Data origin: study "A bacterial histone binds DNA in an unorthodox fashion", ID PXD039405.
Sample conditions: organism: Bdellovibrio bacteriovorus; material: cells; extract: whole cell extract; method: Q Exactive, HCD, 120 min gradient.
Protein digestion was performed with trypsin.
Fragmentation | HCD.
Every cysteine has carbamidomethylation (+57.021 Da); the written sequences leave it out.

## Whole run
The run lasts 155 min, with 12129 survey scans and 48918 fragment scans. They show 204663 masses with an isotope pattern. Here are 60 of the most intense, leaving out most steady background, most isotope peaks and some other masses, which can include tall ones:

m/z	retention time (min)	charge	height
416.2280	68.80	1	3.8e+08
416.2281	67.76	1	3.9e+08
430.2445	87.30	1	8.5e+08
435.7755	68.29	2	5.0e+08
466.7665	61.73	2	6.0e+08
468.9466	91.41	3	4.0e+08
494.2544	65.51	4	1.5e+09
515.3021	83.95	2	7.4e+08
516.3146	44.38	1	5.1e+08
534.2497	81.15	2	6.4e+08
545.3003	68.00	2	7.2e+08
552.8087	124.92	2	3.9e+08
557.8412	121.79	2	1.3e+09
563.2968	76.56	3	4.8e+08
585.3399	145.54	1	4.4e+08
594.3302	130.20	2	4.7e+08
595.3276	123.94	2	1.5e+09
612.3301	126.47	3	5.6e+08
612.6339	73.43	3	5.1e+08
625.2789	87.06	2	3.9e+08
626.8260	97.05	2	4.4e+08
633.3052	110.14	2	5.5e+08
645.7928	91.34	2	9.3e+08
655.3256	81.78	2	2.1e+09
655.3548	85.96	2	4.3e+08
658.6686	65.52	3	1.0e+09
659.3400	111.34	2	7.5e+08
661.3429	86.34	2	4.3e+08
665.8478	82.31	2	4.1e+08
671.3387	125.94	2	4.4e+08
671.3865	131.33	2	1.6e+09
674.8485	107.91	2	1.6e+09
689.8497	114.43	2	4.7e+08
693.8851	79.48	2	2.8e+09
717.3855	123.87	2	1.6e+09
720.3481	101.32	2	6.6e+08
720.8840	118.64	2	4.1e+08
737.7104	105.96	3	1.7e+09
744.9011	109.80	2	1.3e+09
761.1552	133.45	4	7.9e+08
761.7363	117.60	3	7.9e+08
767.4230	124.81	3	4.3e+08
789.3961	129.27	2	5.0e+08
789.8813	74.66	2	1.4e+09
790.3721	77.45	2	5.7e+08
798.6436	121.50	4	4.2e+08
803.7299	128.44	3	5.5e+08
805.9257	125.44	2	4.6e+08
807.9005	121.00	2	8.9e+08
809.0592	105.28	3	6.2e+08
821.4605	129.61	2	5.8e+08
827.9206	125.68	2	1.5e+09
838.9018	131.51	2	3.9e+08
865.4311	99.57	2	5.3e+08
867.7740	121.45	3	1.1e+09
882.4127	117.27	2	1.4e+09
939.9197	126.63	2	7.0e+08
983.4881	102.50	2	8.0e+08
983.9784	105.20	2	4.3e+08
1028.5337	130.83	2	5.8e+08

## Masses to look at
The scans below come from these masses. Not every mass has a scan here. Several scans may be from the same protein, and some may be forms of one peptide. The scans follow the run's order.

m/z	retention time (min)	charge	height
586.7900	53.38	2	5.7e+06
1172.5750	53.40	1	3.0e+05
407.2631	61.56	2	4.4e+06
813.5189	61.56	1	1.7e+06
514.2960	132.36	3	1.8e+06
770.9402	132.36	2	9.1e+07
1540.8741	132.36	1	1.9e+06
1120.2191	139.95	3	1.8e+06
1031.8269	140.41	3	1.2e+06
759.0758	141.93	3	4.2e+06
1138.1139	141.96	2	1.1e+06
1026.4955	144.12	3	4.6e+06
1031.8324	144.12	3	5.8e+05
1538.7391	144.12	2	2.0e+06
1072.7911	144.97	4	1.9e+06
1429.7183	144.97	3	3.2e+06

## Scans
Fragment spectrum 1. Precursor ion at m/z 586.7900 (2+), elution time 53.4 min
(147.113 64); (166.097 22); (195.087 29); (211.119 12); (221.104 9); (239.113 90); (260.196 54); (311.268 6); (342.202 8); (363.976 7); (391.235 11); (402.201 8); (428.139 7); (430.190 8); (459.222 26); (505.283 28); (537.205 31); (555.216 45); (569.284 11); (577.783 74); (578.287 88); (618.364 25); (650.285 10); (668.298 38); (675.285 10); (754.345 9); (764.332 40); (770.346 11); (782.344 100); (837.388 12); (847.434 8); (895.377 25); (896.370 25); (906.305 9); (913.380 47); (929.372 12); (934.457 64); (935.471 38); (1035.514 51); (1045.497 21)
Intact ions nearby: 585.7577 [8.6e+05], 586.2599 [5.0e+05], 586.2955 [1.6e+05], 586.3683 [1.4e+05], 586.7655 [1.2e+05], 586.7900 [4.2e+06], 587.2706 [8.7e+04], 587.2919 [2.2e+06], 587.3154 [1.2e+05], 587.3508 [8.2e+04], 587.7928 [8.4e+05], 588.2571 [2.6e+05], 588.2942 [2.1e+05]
Peak annotations: 147.113 is y1 +K, 260.196 is y2 +L, 391.235 is y3 +M, 505.283 is y4 +N, 618.364 is y5 +L, 847.434 is y7 +ND, 934.457 is y8 +S, 1035.514 is y9 +T, 239.113 is b2 +HT, 555.216 is b5 +SND, 668.298 is b6 +L, 782.344 is b7 +N, 913.380 is b8 +M, 459.222 is y8-NH3(2+), 221.104 is b2-H2O, 537.205 is b5-H2O, 650.285 is b6-H2O, 764.332 is b7-H2O, 895.377 is b8-H2O, 211.119 is a2, 754.345 is a7, 577.783 is precursor-H2O(2+), 430.190 is SNDL internal, 578.287 is precursor-H2O(2+) isotope
What it could be: {"HTSNDLNMLK": "99%"}
Protein: DJ-1/PfpI domain-containing protein (ydeA, Q6MH78)

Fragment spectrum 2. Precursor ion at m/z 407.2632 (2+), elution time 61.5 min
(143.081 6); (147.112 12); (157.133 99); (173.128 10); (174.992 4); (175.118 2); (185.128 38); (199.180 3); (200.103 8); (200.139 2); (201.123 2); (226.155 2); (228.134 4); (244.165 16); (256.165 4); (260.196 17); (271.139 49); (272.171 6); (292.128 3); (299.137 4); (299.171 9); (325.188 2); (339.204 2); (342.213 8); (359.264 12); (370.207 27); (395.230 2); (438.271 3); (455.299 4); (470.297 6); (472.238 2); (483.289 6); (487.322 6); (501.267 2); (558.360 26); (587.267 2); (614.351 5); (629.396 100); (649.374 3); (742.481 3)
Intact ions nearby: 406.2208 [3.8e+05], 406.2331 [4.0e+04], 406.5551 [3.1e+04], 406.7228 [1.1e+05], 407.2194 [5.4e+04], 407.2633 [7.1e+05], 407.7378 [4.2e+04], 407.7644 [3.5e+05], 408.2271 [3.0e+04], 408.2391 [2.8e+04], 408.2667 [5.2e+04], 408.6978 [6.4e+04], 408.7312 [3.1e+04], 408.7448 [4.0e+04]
Peak annotations: 147.112 is y1 +K, 260.196 is y2 +L, 359.264 is y3 +V, 487.322 is y4 +Q, 244.165 is y4(2+), 558.360 is y5 +A, 629.396 is y6 +A, 742.481 is y7 +L, 185.128 is b2 +AL, 256.165 is b3 +A, 470.297 is y4-NH3, 157.133 is a2, 143.081 is AA internal, 200.103 is AQ internal, 200.139 is QV-CO internal, 228.134 is QV internal, 271.139 is AAQ internal, 299.171 is AQV internal, 370.207 is AAQV internal
What it could be: {"ALAAQVLK": "99%"}
Protein: DJ-1/PfpI domain-containing protein (ydeA, Q6MH78)

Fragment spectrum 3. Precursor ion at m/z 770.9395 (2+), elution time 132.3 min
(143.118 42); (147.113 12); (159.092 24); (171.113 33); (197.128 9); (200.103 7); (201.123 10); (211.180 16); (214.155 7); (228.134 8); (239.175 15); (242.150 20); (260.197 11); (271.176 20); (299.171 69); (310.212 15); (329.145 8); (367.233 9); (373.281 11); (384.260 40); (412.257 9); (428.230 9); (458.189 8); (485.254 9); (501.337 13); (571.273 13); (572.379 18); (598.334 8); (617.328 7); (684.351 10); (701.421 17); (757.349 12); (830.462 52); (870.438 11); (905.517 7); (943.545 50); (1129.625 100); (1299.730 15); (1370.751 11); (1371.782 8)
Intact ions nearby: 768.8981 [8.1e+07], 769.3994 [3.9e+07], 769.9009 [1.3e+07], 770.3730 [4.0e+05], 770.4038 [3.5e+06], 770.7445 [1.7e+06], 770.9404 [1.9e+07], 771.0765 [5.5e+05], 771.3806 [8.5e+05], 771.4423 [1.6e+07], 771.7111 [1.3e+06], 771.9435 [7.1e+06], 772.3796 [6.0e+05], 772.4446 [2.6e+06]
Peak annotations: 147.113 is y1 +K, 260.197 is y2 +L, 373.281 is y3 +I, 501.337 is y4 +Q, 572.379 is y5 +A, 701.421 is y6 +E, 830.462 is y7 +E, 943.545 is y8 +L, 1129.625 is y9 +W, 1299.730 is y11 +GI, 171.113 is b2 +GI, 242.150 is b3 +A, 299.171 is b4 +G, 412.257 is b5 +I, 598.334 is b6 +W, 143.118 is a2, 214.155 is a3, 271.176 is a4, 384.260 is a5, 200.103 is AQ internal, 329.145 is EAQ internal, 428.230 is AGIW internal, 458.189 is EEAQ internal, 159.092 is W immonium
What it could be: {"GIAGIWLEEAQILK": "99%"}
Protein: Iron ABC transporter (Bd1610, Q6MML7)

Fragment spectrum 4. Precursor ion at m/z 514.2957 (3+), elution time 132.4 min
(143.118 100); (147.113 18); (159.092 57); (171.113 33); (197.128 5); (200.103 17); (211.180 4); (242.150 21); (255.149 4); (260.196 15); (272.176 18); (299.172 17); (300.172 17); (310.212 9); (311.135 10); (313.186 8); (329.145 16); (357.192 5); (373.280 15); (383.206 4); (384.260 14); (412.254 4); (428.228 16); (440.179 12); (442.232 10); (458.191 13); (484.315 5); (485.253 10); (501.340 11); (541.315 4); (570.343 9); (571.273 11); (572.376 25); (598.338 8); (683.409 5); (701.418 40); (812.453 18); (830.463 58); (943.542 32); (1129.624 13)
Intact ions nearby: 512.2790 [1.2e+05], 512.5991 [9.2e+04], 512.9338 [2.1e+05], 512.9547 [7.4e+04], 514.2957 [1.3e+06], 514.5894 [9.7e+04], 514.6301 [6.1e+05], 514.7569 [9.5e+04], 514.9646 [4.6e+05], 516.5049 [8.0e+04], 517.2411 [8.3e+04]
The same neutral mass as scan 3, in a different charge state and at about the same time. Recurring here: scan 3's y2, y3, y4, y5, y6, y7, y8 and y9.
Peak annotations: 147.113 is y1 +K, 260.196 is y2 +L, 373.280 is y3 +I, 501.340 is y4 +Q, 572.376 is y5 +A, 701.418 is y6 +E, 830.463 is y7 +E, 943.542 is y8 +L, 1129.624 is y9 +W, 171.113 is b2 +GI, 242.150 is b3 +A, 299.172 is b4 +G, 412.254 is b5 +I, 598.338 is b6 +W, 484.315 is y4-NH3, 683.409 is y6-H2O, 812.453 is y7-H2O, 143.118 is a2, 384.260 is a5, 570.343 is a6, 200.103 is AQ internal, 272.176 is IW-CO internal, 300.172 is IW internal, 311.135 is EAQ-H2O internal, 313.186 is AQI internal, 329.145 is EAQ internal, 357.192 is GIW internal, 428.228 is AGIW internal, 442.232 is EAQI internal, 458.191 is EEAQ internal, 159.092 is W immonium
What it could be: {"GIAGIWLEEAQILK": "99%"}
Protein: Iron ABC transporter (Bd1610, Q6MML7)

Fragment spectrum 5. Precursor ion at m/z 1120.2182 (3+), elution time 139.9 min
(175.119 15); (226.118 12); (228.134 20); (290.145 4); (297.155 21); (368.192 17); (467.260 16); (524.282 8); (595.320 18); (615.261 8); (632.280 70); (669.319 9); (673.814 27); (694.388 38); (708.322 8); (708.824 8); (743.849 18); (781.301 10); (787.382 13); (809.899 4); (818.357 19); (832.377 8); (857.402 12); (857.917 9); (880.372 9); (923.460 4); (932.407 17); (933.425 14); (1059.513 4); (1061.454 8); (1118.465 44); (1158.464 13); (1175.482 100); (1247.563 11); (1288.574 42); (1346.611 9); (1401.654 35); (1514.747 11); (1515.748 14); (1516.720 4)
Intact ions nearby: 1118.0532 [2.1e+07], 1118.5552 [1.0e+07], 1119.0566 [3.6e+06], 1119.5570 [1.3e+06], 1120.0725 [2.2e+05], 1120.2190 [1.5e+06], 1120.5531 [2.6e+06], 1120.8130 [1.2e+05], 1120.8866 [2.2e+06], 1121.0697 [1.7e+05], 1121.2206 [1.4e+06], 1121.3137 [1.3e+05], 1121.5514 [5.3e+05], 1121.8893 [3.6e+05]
Peak annotations: 175.119 is y1 +R, 290.145 is y2 +D, 632.280 is y5 +PNM, 818.357 is y6 +W, 932.407 is y7 +N, 1061.454 is y8 +E, 1118.465 is y9 +G, 1175.482 is y10 +G, 1288.574 is y11 +I, 1401.654 is y12 +L, 1514.747 is y13 +I, 228.134 is b2 +VQ, 524.282 is b5 +PQA, 595.320 is b6 +A, 694.388 is b7 +V, 1059.513 is b10 +SDY, 1346.611 is b13 +TAD, 615.261 is y5-NH3, 1158.464 is y10-NH3, 226.118 is QP internal, 297.155 is PQA internal, 368.192 is PQAA internal, 467.260 is PQAAV internal, 1515.748 is y13 isotope
What it could be: {"VQPQAAVSDYTADQVSALILIGGENWPNMDR": "99%"}
Protein: DJ-1/PfpI domain-containing protein (ydeA, Q6MH78)

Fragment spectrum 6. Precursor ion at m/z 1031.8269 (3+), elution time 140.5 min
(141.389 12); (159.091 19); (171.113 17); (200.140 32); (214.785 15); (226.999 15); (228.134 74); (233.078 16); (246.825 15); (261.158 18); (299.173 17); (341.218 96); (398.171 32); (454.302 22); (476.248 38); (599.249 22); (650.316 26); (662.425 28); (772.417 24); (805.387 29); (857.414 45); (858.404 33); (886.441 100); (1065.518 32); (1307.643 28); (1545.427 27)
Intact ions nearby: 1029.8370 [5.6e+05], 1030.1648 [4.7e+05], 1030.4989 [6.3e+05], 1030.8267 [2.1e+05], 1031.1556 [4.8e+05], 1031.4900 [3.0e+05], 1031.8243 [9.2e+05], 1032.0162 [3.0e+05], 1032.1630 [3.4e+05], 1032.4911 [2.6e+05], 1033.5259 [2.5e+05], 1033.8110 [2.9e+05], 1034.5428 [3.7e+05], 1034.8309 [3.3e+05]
Peak annotations: 261.158 is y2 +NK, 476.248 is y4 +SQ, 1065.518 is y9, 650.316 is y11(2+) +AY, 228.134 is b2 +NI, 341.218 is b3 +L, 454.302 is b4 +I, 200.140 is a2, 159.091 is W immonium
What it could be: {"NILIYLPDEYADWEGAYLM(ox)SELSQNK via the M+2 peak": "90%"}
Protein: DJ-1/PfpI domain-containing protein (ydeA, Q6MH78)

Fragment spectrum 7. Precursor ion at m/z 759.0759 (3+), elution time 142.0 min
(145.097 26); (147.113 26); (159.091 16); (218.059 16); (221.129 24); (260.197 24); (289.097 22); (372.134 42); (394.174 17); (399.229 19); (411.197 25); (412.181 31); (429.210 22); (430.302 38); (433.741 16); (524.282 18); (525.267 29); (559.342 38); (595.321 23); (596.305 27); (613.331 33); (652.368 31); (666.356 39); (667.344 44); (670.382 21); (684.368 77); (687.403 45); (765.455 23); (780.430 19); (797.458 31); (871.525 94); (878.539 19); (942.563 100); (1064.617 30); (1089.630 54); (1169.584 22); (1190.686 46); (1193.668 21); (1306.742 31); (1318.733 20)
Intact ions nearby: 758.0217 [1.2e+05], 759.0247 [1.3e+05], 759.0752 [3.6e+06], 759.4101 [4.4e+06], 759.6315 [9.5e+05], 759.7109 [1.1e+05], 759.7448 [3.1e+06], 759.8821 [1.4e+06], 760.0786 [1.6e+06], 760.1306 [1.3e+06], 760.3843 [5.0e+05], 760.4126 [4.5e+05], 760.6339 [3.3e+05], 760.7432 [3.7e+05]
Peak annotations: 147.113 is y1 +K, 260.197 is y2 +L, 430.302 is y4 +GL, 559.342 is y5 +E, 687.403 is y6 +Q, 871.525 is y8 +LA, 942.563 is y9 +A, 1089.630 is y10 +F, 1190.686 is y11 +T, 1318.733 is y13 +GA, 429.210 is b4, 613.331 is b6 +LA, 684.368 is b7 +A, 797.458 is b8 +I, 670.382 is y6-NH3, 411.197 is b4-H2O, 412.181 is b4-NH3, 524.282 is b5-H2O, 525.267 is b5-NH3, 595.321 is b6-H2O, 596.305 is b6-NH3, 666.356 is b7-H2O, 667.344 is b7-NH3, 780.430 is b8-NH3, 218.059 is CG internal, 289.097 is CGA internal
What it could be: {"QNSVLAAICGATFALAQEGLLK": "99%"}
Protein: DJ-1/PfpI domain-containing protein (ydeA, Q6MH78)

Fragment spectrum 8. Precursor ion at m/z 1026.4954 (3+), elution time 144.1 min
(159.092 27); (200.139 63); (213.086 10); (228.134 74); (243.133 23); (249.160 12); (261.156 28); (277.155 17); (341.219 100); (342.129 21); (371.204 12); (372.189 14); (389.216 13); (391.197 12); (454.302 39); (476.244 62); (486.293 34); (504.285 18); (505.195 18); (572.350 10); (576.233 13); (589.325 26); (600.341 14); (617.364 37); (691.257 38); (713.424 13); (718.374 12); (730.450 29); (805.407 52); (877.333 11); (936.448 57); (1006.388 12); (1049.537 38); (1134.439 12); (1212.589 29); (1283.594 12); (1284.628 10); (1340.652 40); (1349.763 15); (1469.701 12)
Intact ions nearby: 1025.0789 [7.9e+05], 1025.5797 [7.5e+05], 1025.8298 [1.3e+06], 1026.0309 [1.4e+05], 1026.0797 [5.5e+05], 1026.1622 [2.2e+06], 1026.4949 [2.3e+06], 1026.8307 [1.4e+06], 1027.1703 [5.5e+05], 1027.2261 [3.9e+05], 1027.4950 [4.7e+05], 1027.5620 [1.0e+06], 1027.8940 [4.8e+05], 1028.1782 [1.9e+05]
Peak annotations: 261.156 is y2 +NK, 389.216 is y3 +Q, 476.244 is y4 +S, 589.325 is y5 +L, 718.374 is y6 +E, 805.407 is y7 +S, 936.448 is y8 +M, 1049.537 is y9 +L, 1212.589 is y10 +Y, 1340.652 is y12 +GA, 1469.701 is y13 +E, 228.134 is b2 +NI, 341.219 is b3 +L, 454.302 is b4 +I, 617.364 is b5 +Y, 730.450 is b6 +L, 371.204 is y3-H2O, 372.189 is y3-NH3, 600.341 is b5-NH3, 713.424 is b6-NH3, 200.139 is a2, 213.086 is PD internal, 243.133 is EL internal, 249.160 is IY-CO internal, 277.155 is IY internal, 342.129 is PDE internal, 505.195 is PDEY internal, 576.233 is PDEYA internal, 691.257 is PDEYAD internal, 159.092 is W immonium
What it could be: {"NILIYLPDEYADWEGAYLMSELSQNK via the M+2 peak": "99%"}
Protein: DJ-1/PfpI domain-containing protein (ydeA, Q6MH78)

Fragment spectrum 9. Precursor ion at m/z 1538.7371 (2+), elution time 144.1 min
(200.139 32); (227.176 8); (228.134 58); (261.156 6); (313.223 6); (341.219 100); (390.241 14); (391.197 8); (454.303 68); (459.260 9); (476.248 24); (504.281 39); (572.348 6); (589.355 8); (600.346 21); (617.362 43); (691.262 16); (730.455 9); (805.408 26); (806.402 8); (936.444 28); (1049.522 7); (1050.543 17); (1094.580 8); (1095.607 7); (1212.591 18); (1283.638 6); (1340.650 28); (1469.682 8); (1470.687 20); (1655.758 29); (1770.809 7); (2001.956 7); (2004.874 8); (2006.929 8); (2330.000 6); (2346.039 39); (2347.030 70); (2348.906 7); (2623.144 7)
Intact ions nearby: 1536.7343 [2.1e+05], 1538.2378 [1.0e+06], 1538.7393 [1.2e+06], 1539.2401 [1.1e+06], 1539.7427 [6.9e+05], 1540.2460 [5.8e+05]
Peak annotations: 261.156 is y2 +NK, 476.248 is y4 +SQ, 805.408 is y7 +SEL, 936.444 is y8 +M, 1049.522 is y9 +L, 1212.591 is y10 +Y, 1283.638 is y11 +A, 1340.650 is y12 +G, 1469.682 is y13 +E, 1655.758 is y14 +W, 1770.809 is y15 +D, 2004.874 is y17 +YA, 2346.039 is y20 +PDE, 228.134 is b2 +NI, 341.219 is b3 +L, 454.303 is b4 +I, 617.362 is b5 +Y, 730.455 is b6 +L, 600.346 is b5-NH3, 200.139 is a2, 313.223 is a3, 227.176 is IL internal, 390.241 is LIY internal, 1470.687 is y13 isotope, 2347.030 is y20 isotope
What it could be: {"NILIYLPDEYADWEGAYLMSELSQNK via the M+1 peak": "99%"}
Protein: DJ-1/PfpI domain-containing protein (ydeA, Q6MH78)

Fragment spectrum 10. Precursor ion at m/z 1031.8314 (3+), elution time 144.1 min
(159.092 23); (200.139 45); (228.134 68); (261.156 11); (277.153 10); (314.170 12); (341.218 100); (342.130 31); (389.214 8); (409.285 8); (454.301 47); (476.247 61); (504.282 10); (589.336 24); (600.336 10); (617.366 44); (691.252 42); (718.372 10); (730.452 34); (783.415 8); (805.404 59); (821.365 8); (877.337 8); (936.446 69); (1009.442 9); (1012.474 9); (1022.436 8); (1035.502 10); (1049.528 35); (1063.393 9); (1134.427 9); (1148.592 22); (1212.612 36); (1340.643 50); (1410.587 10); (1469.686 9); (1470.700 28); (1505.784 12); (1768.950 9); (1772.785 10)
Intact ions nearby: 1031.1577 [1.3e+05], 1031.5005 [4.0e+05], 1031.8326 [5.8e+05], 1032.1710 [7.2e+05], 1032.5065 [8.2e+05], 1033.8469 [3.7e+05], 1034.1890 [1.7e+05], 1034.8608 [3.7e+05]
Peak annotations: 261.156 is y2 +NK, 389.214 is y3 +Q, 476.247 is y4 +S, 589.336 is y5 +L, 718.372 is y6 +E, 805.404 is y7 +S, 936.446 is y8 +M, 1049.528 is y9 +L, 1340.643 is y12 +GAY, 1469.686 is y13 +E, 228.134 is b2 +NI, 341.218 is b3 +L, 454.301 is b4 +I, 617.366 is b5 +Y, 730.452 is b6 +L, 600.336 is b5-NH3, 200.139 is a2, 277.153 is IY internal, 342.130 is PDE internal, 159.092 is W immonium, 1470.700 is y13 isotope
What it could be: {"NILIYLPDEYADW(ox)EGAYLMSELSQNK via the M+2 peak": "95%"}
Protein: DJ-1/PfpI domain-containing protein (ydeA, Q6MH78)

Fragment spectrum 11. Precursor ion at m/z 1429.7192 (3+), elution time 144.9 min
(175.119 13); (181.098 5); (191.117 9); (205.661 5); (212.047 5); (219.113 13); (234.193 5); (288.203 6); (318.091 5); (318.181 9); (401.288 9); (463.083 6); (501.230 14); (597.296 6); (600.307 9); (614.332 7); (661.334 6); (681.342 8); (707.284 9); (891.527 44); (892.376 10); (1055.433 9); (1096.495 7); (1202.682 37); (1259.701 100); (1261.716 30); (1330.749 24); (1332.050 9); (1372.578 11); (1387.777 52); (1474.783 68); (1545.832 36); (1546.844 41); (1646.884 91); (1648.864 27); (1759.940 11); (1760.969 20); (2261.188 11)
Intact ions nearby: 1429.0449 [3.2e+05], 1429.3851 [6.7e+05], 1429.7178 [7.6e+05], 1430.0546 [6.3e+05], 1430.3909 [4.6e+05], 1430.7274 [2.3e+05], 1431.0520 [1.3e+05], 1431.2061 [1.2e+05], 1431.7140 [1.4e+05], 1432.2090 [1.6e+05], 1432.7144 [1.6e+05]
Peak annotations: 175.119 is y1 +R, 288.203 is y2 +L, 401.288 is y3 +L, 891.527 is y7, 1202.682 is y10 +PVD, 1259.701 is y11 +G, 1330.749 is y12 +A, 1387.777 is y13 +G, 1474.783 is y14 +S, 1545.832 is y15 +A, 1646.884 is y16 +T, 1759.940 is y17 +I, 219.113 is b2 +AF, 318.181 is b3 +V, 661.334 is b6-H2O, 191.117 is a2, 1546.844 is y15 isotope
What it could be: {"AFVPTYTEDANYQNQLAVTDGNLITASGAGPVDFTLELLR via the M+2 peak": "80%"}
Protein: DJ-1/PfpI domain-containing protein (ydeA, Q6MH78), if the peptide is right

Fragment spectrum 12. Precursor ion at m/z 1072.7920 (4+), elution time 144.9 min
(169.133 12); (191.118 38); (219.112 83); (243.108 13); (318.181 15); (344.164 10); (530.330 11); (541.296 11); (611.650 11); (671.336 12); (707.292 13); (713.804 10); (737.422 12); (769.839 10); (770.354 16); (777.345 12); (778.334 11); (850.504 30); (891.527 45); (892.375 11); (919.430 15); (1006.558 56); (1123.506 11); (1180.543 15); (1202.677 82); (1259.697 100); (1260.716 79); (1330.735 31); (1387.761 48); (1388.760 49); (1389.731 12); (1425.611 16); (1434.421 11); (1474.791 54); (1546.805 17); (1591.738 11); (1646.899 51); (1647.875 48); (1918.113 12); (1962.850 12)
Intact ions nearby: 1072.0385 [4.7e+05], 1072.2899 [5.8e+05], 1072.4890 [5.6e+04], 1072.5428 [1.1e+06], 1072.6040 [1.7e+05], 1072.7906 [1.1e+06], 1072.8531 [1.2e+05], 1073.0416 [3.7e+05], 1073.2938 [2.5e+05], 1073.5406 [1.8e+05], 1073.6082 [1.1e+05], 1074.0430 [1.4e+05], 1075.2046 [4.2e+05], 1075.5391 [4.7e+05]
Peak annotations: 530.330 is y4, 891.527 is y7 +FTL, 1006.558 is y8 +D, 1202.677 is y10 +PV, 1259.697 is y11 +G, 1330.735 is y12 +A, 1387.761 is y13 +G, 1474.791 is y14 +S, 219.112 is b2 +AF, 318.181 is b3 +V, 191.118 is a2, 243.108 is QN internal, 707.292 is PTYTED internal, 1388.760 is y13 isotope
What it could be: {"AFVPTYTEDANYQNQLAVTDGNLITASGAGPVDFTLELLR via the M+3 peak": "85%"}
Protein: DJ-1/PfpI domain-containing protein (ydeA, Q6MH78)

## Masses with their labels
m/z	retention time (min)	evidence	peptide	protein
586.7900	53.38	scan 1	HTSNDLNMLK	ydeA
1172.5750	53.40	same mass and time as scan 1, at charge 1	HTSNDLNMLK	ydeA
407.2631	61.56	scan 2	ALAAQVLK	ydeA
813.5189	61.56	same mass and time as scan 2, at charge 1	ALAAQVLK	ydeA
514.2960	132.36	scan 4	GIAGIWLEEAQILK	Iron ABC transporter (Q6MML7)
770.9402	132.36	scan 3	GIAGIWLEEAQILK	Iron ABC transporter (Q6MML7)
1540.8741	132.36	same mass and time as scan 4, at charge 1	GIAGIWLEEAQILK	Iron ABC transporter (Q6MML7)
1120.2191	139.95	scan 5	VQPQAAVSDYTADQVSALILIGGENWPNMDR	ydeA
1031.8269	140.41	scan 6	NILIYLPDEYADWEGAYLM(ox)SELSQNK via the M+2 peak	ydeA
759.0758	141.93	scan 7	QNSVLAAICGATFALAQEGLLK	ydeA
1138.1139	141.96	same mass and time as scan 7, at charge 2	QNSVLAAICGATFALAQEGLLK	ydeA
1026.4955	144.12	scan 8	NILIYLPDEYADWEGAYLMSELSQNK via the M+2 peak	ydeA
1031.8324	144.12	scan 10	NILIYLPDEYADW(ox)EGAYLMSELSQNK via the M+2 peak	ydeA
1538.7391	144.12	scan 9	NILIYLPDEYADWEGAYLMSELSQNK via the M+1 peak	ydeA
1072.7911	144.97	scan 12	AFVPTYTEDANYQNQLAVTDGNLITASGAGPVDFTLELLR via the M+3 peak	ydeA
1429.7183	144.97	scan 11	AFVPTYTEDANYQNQLAVTDGNLITASGAGPVDFTLELLR via the M+2 peak (uncertain)	ydeA, if the peptide is right

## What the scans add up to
- Scans 1, 2, 5, 6, 7, 8, 9, 10 and 12: 6 peptides of DJ-1/PfpI domain-containing protein (ydeA, Q6MH78). These scans cover residues 7-32, 53-83, 89-118 and 122-171 of its 200 residues. Scan 11 may belong here too.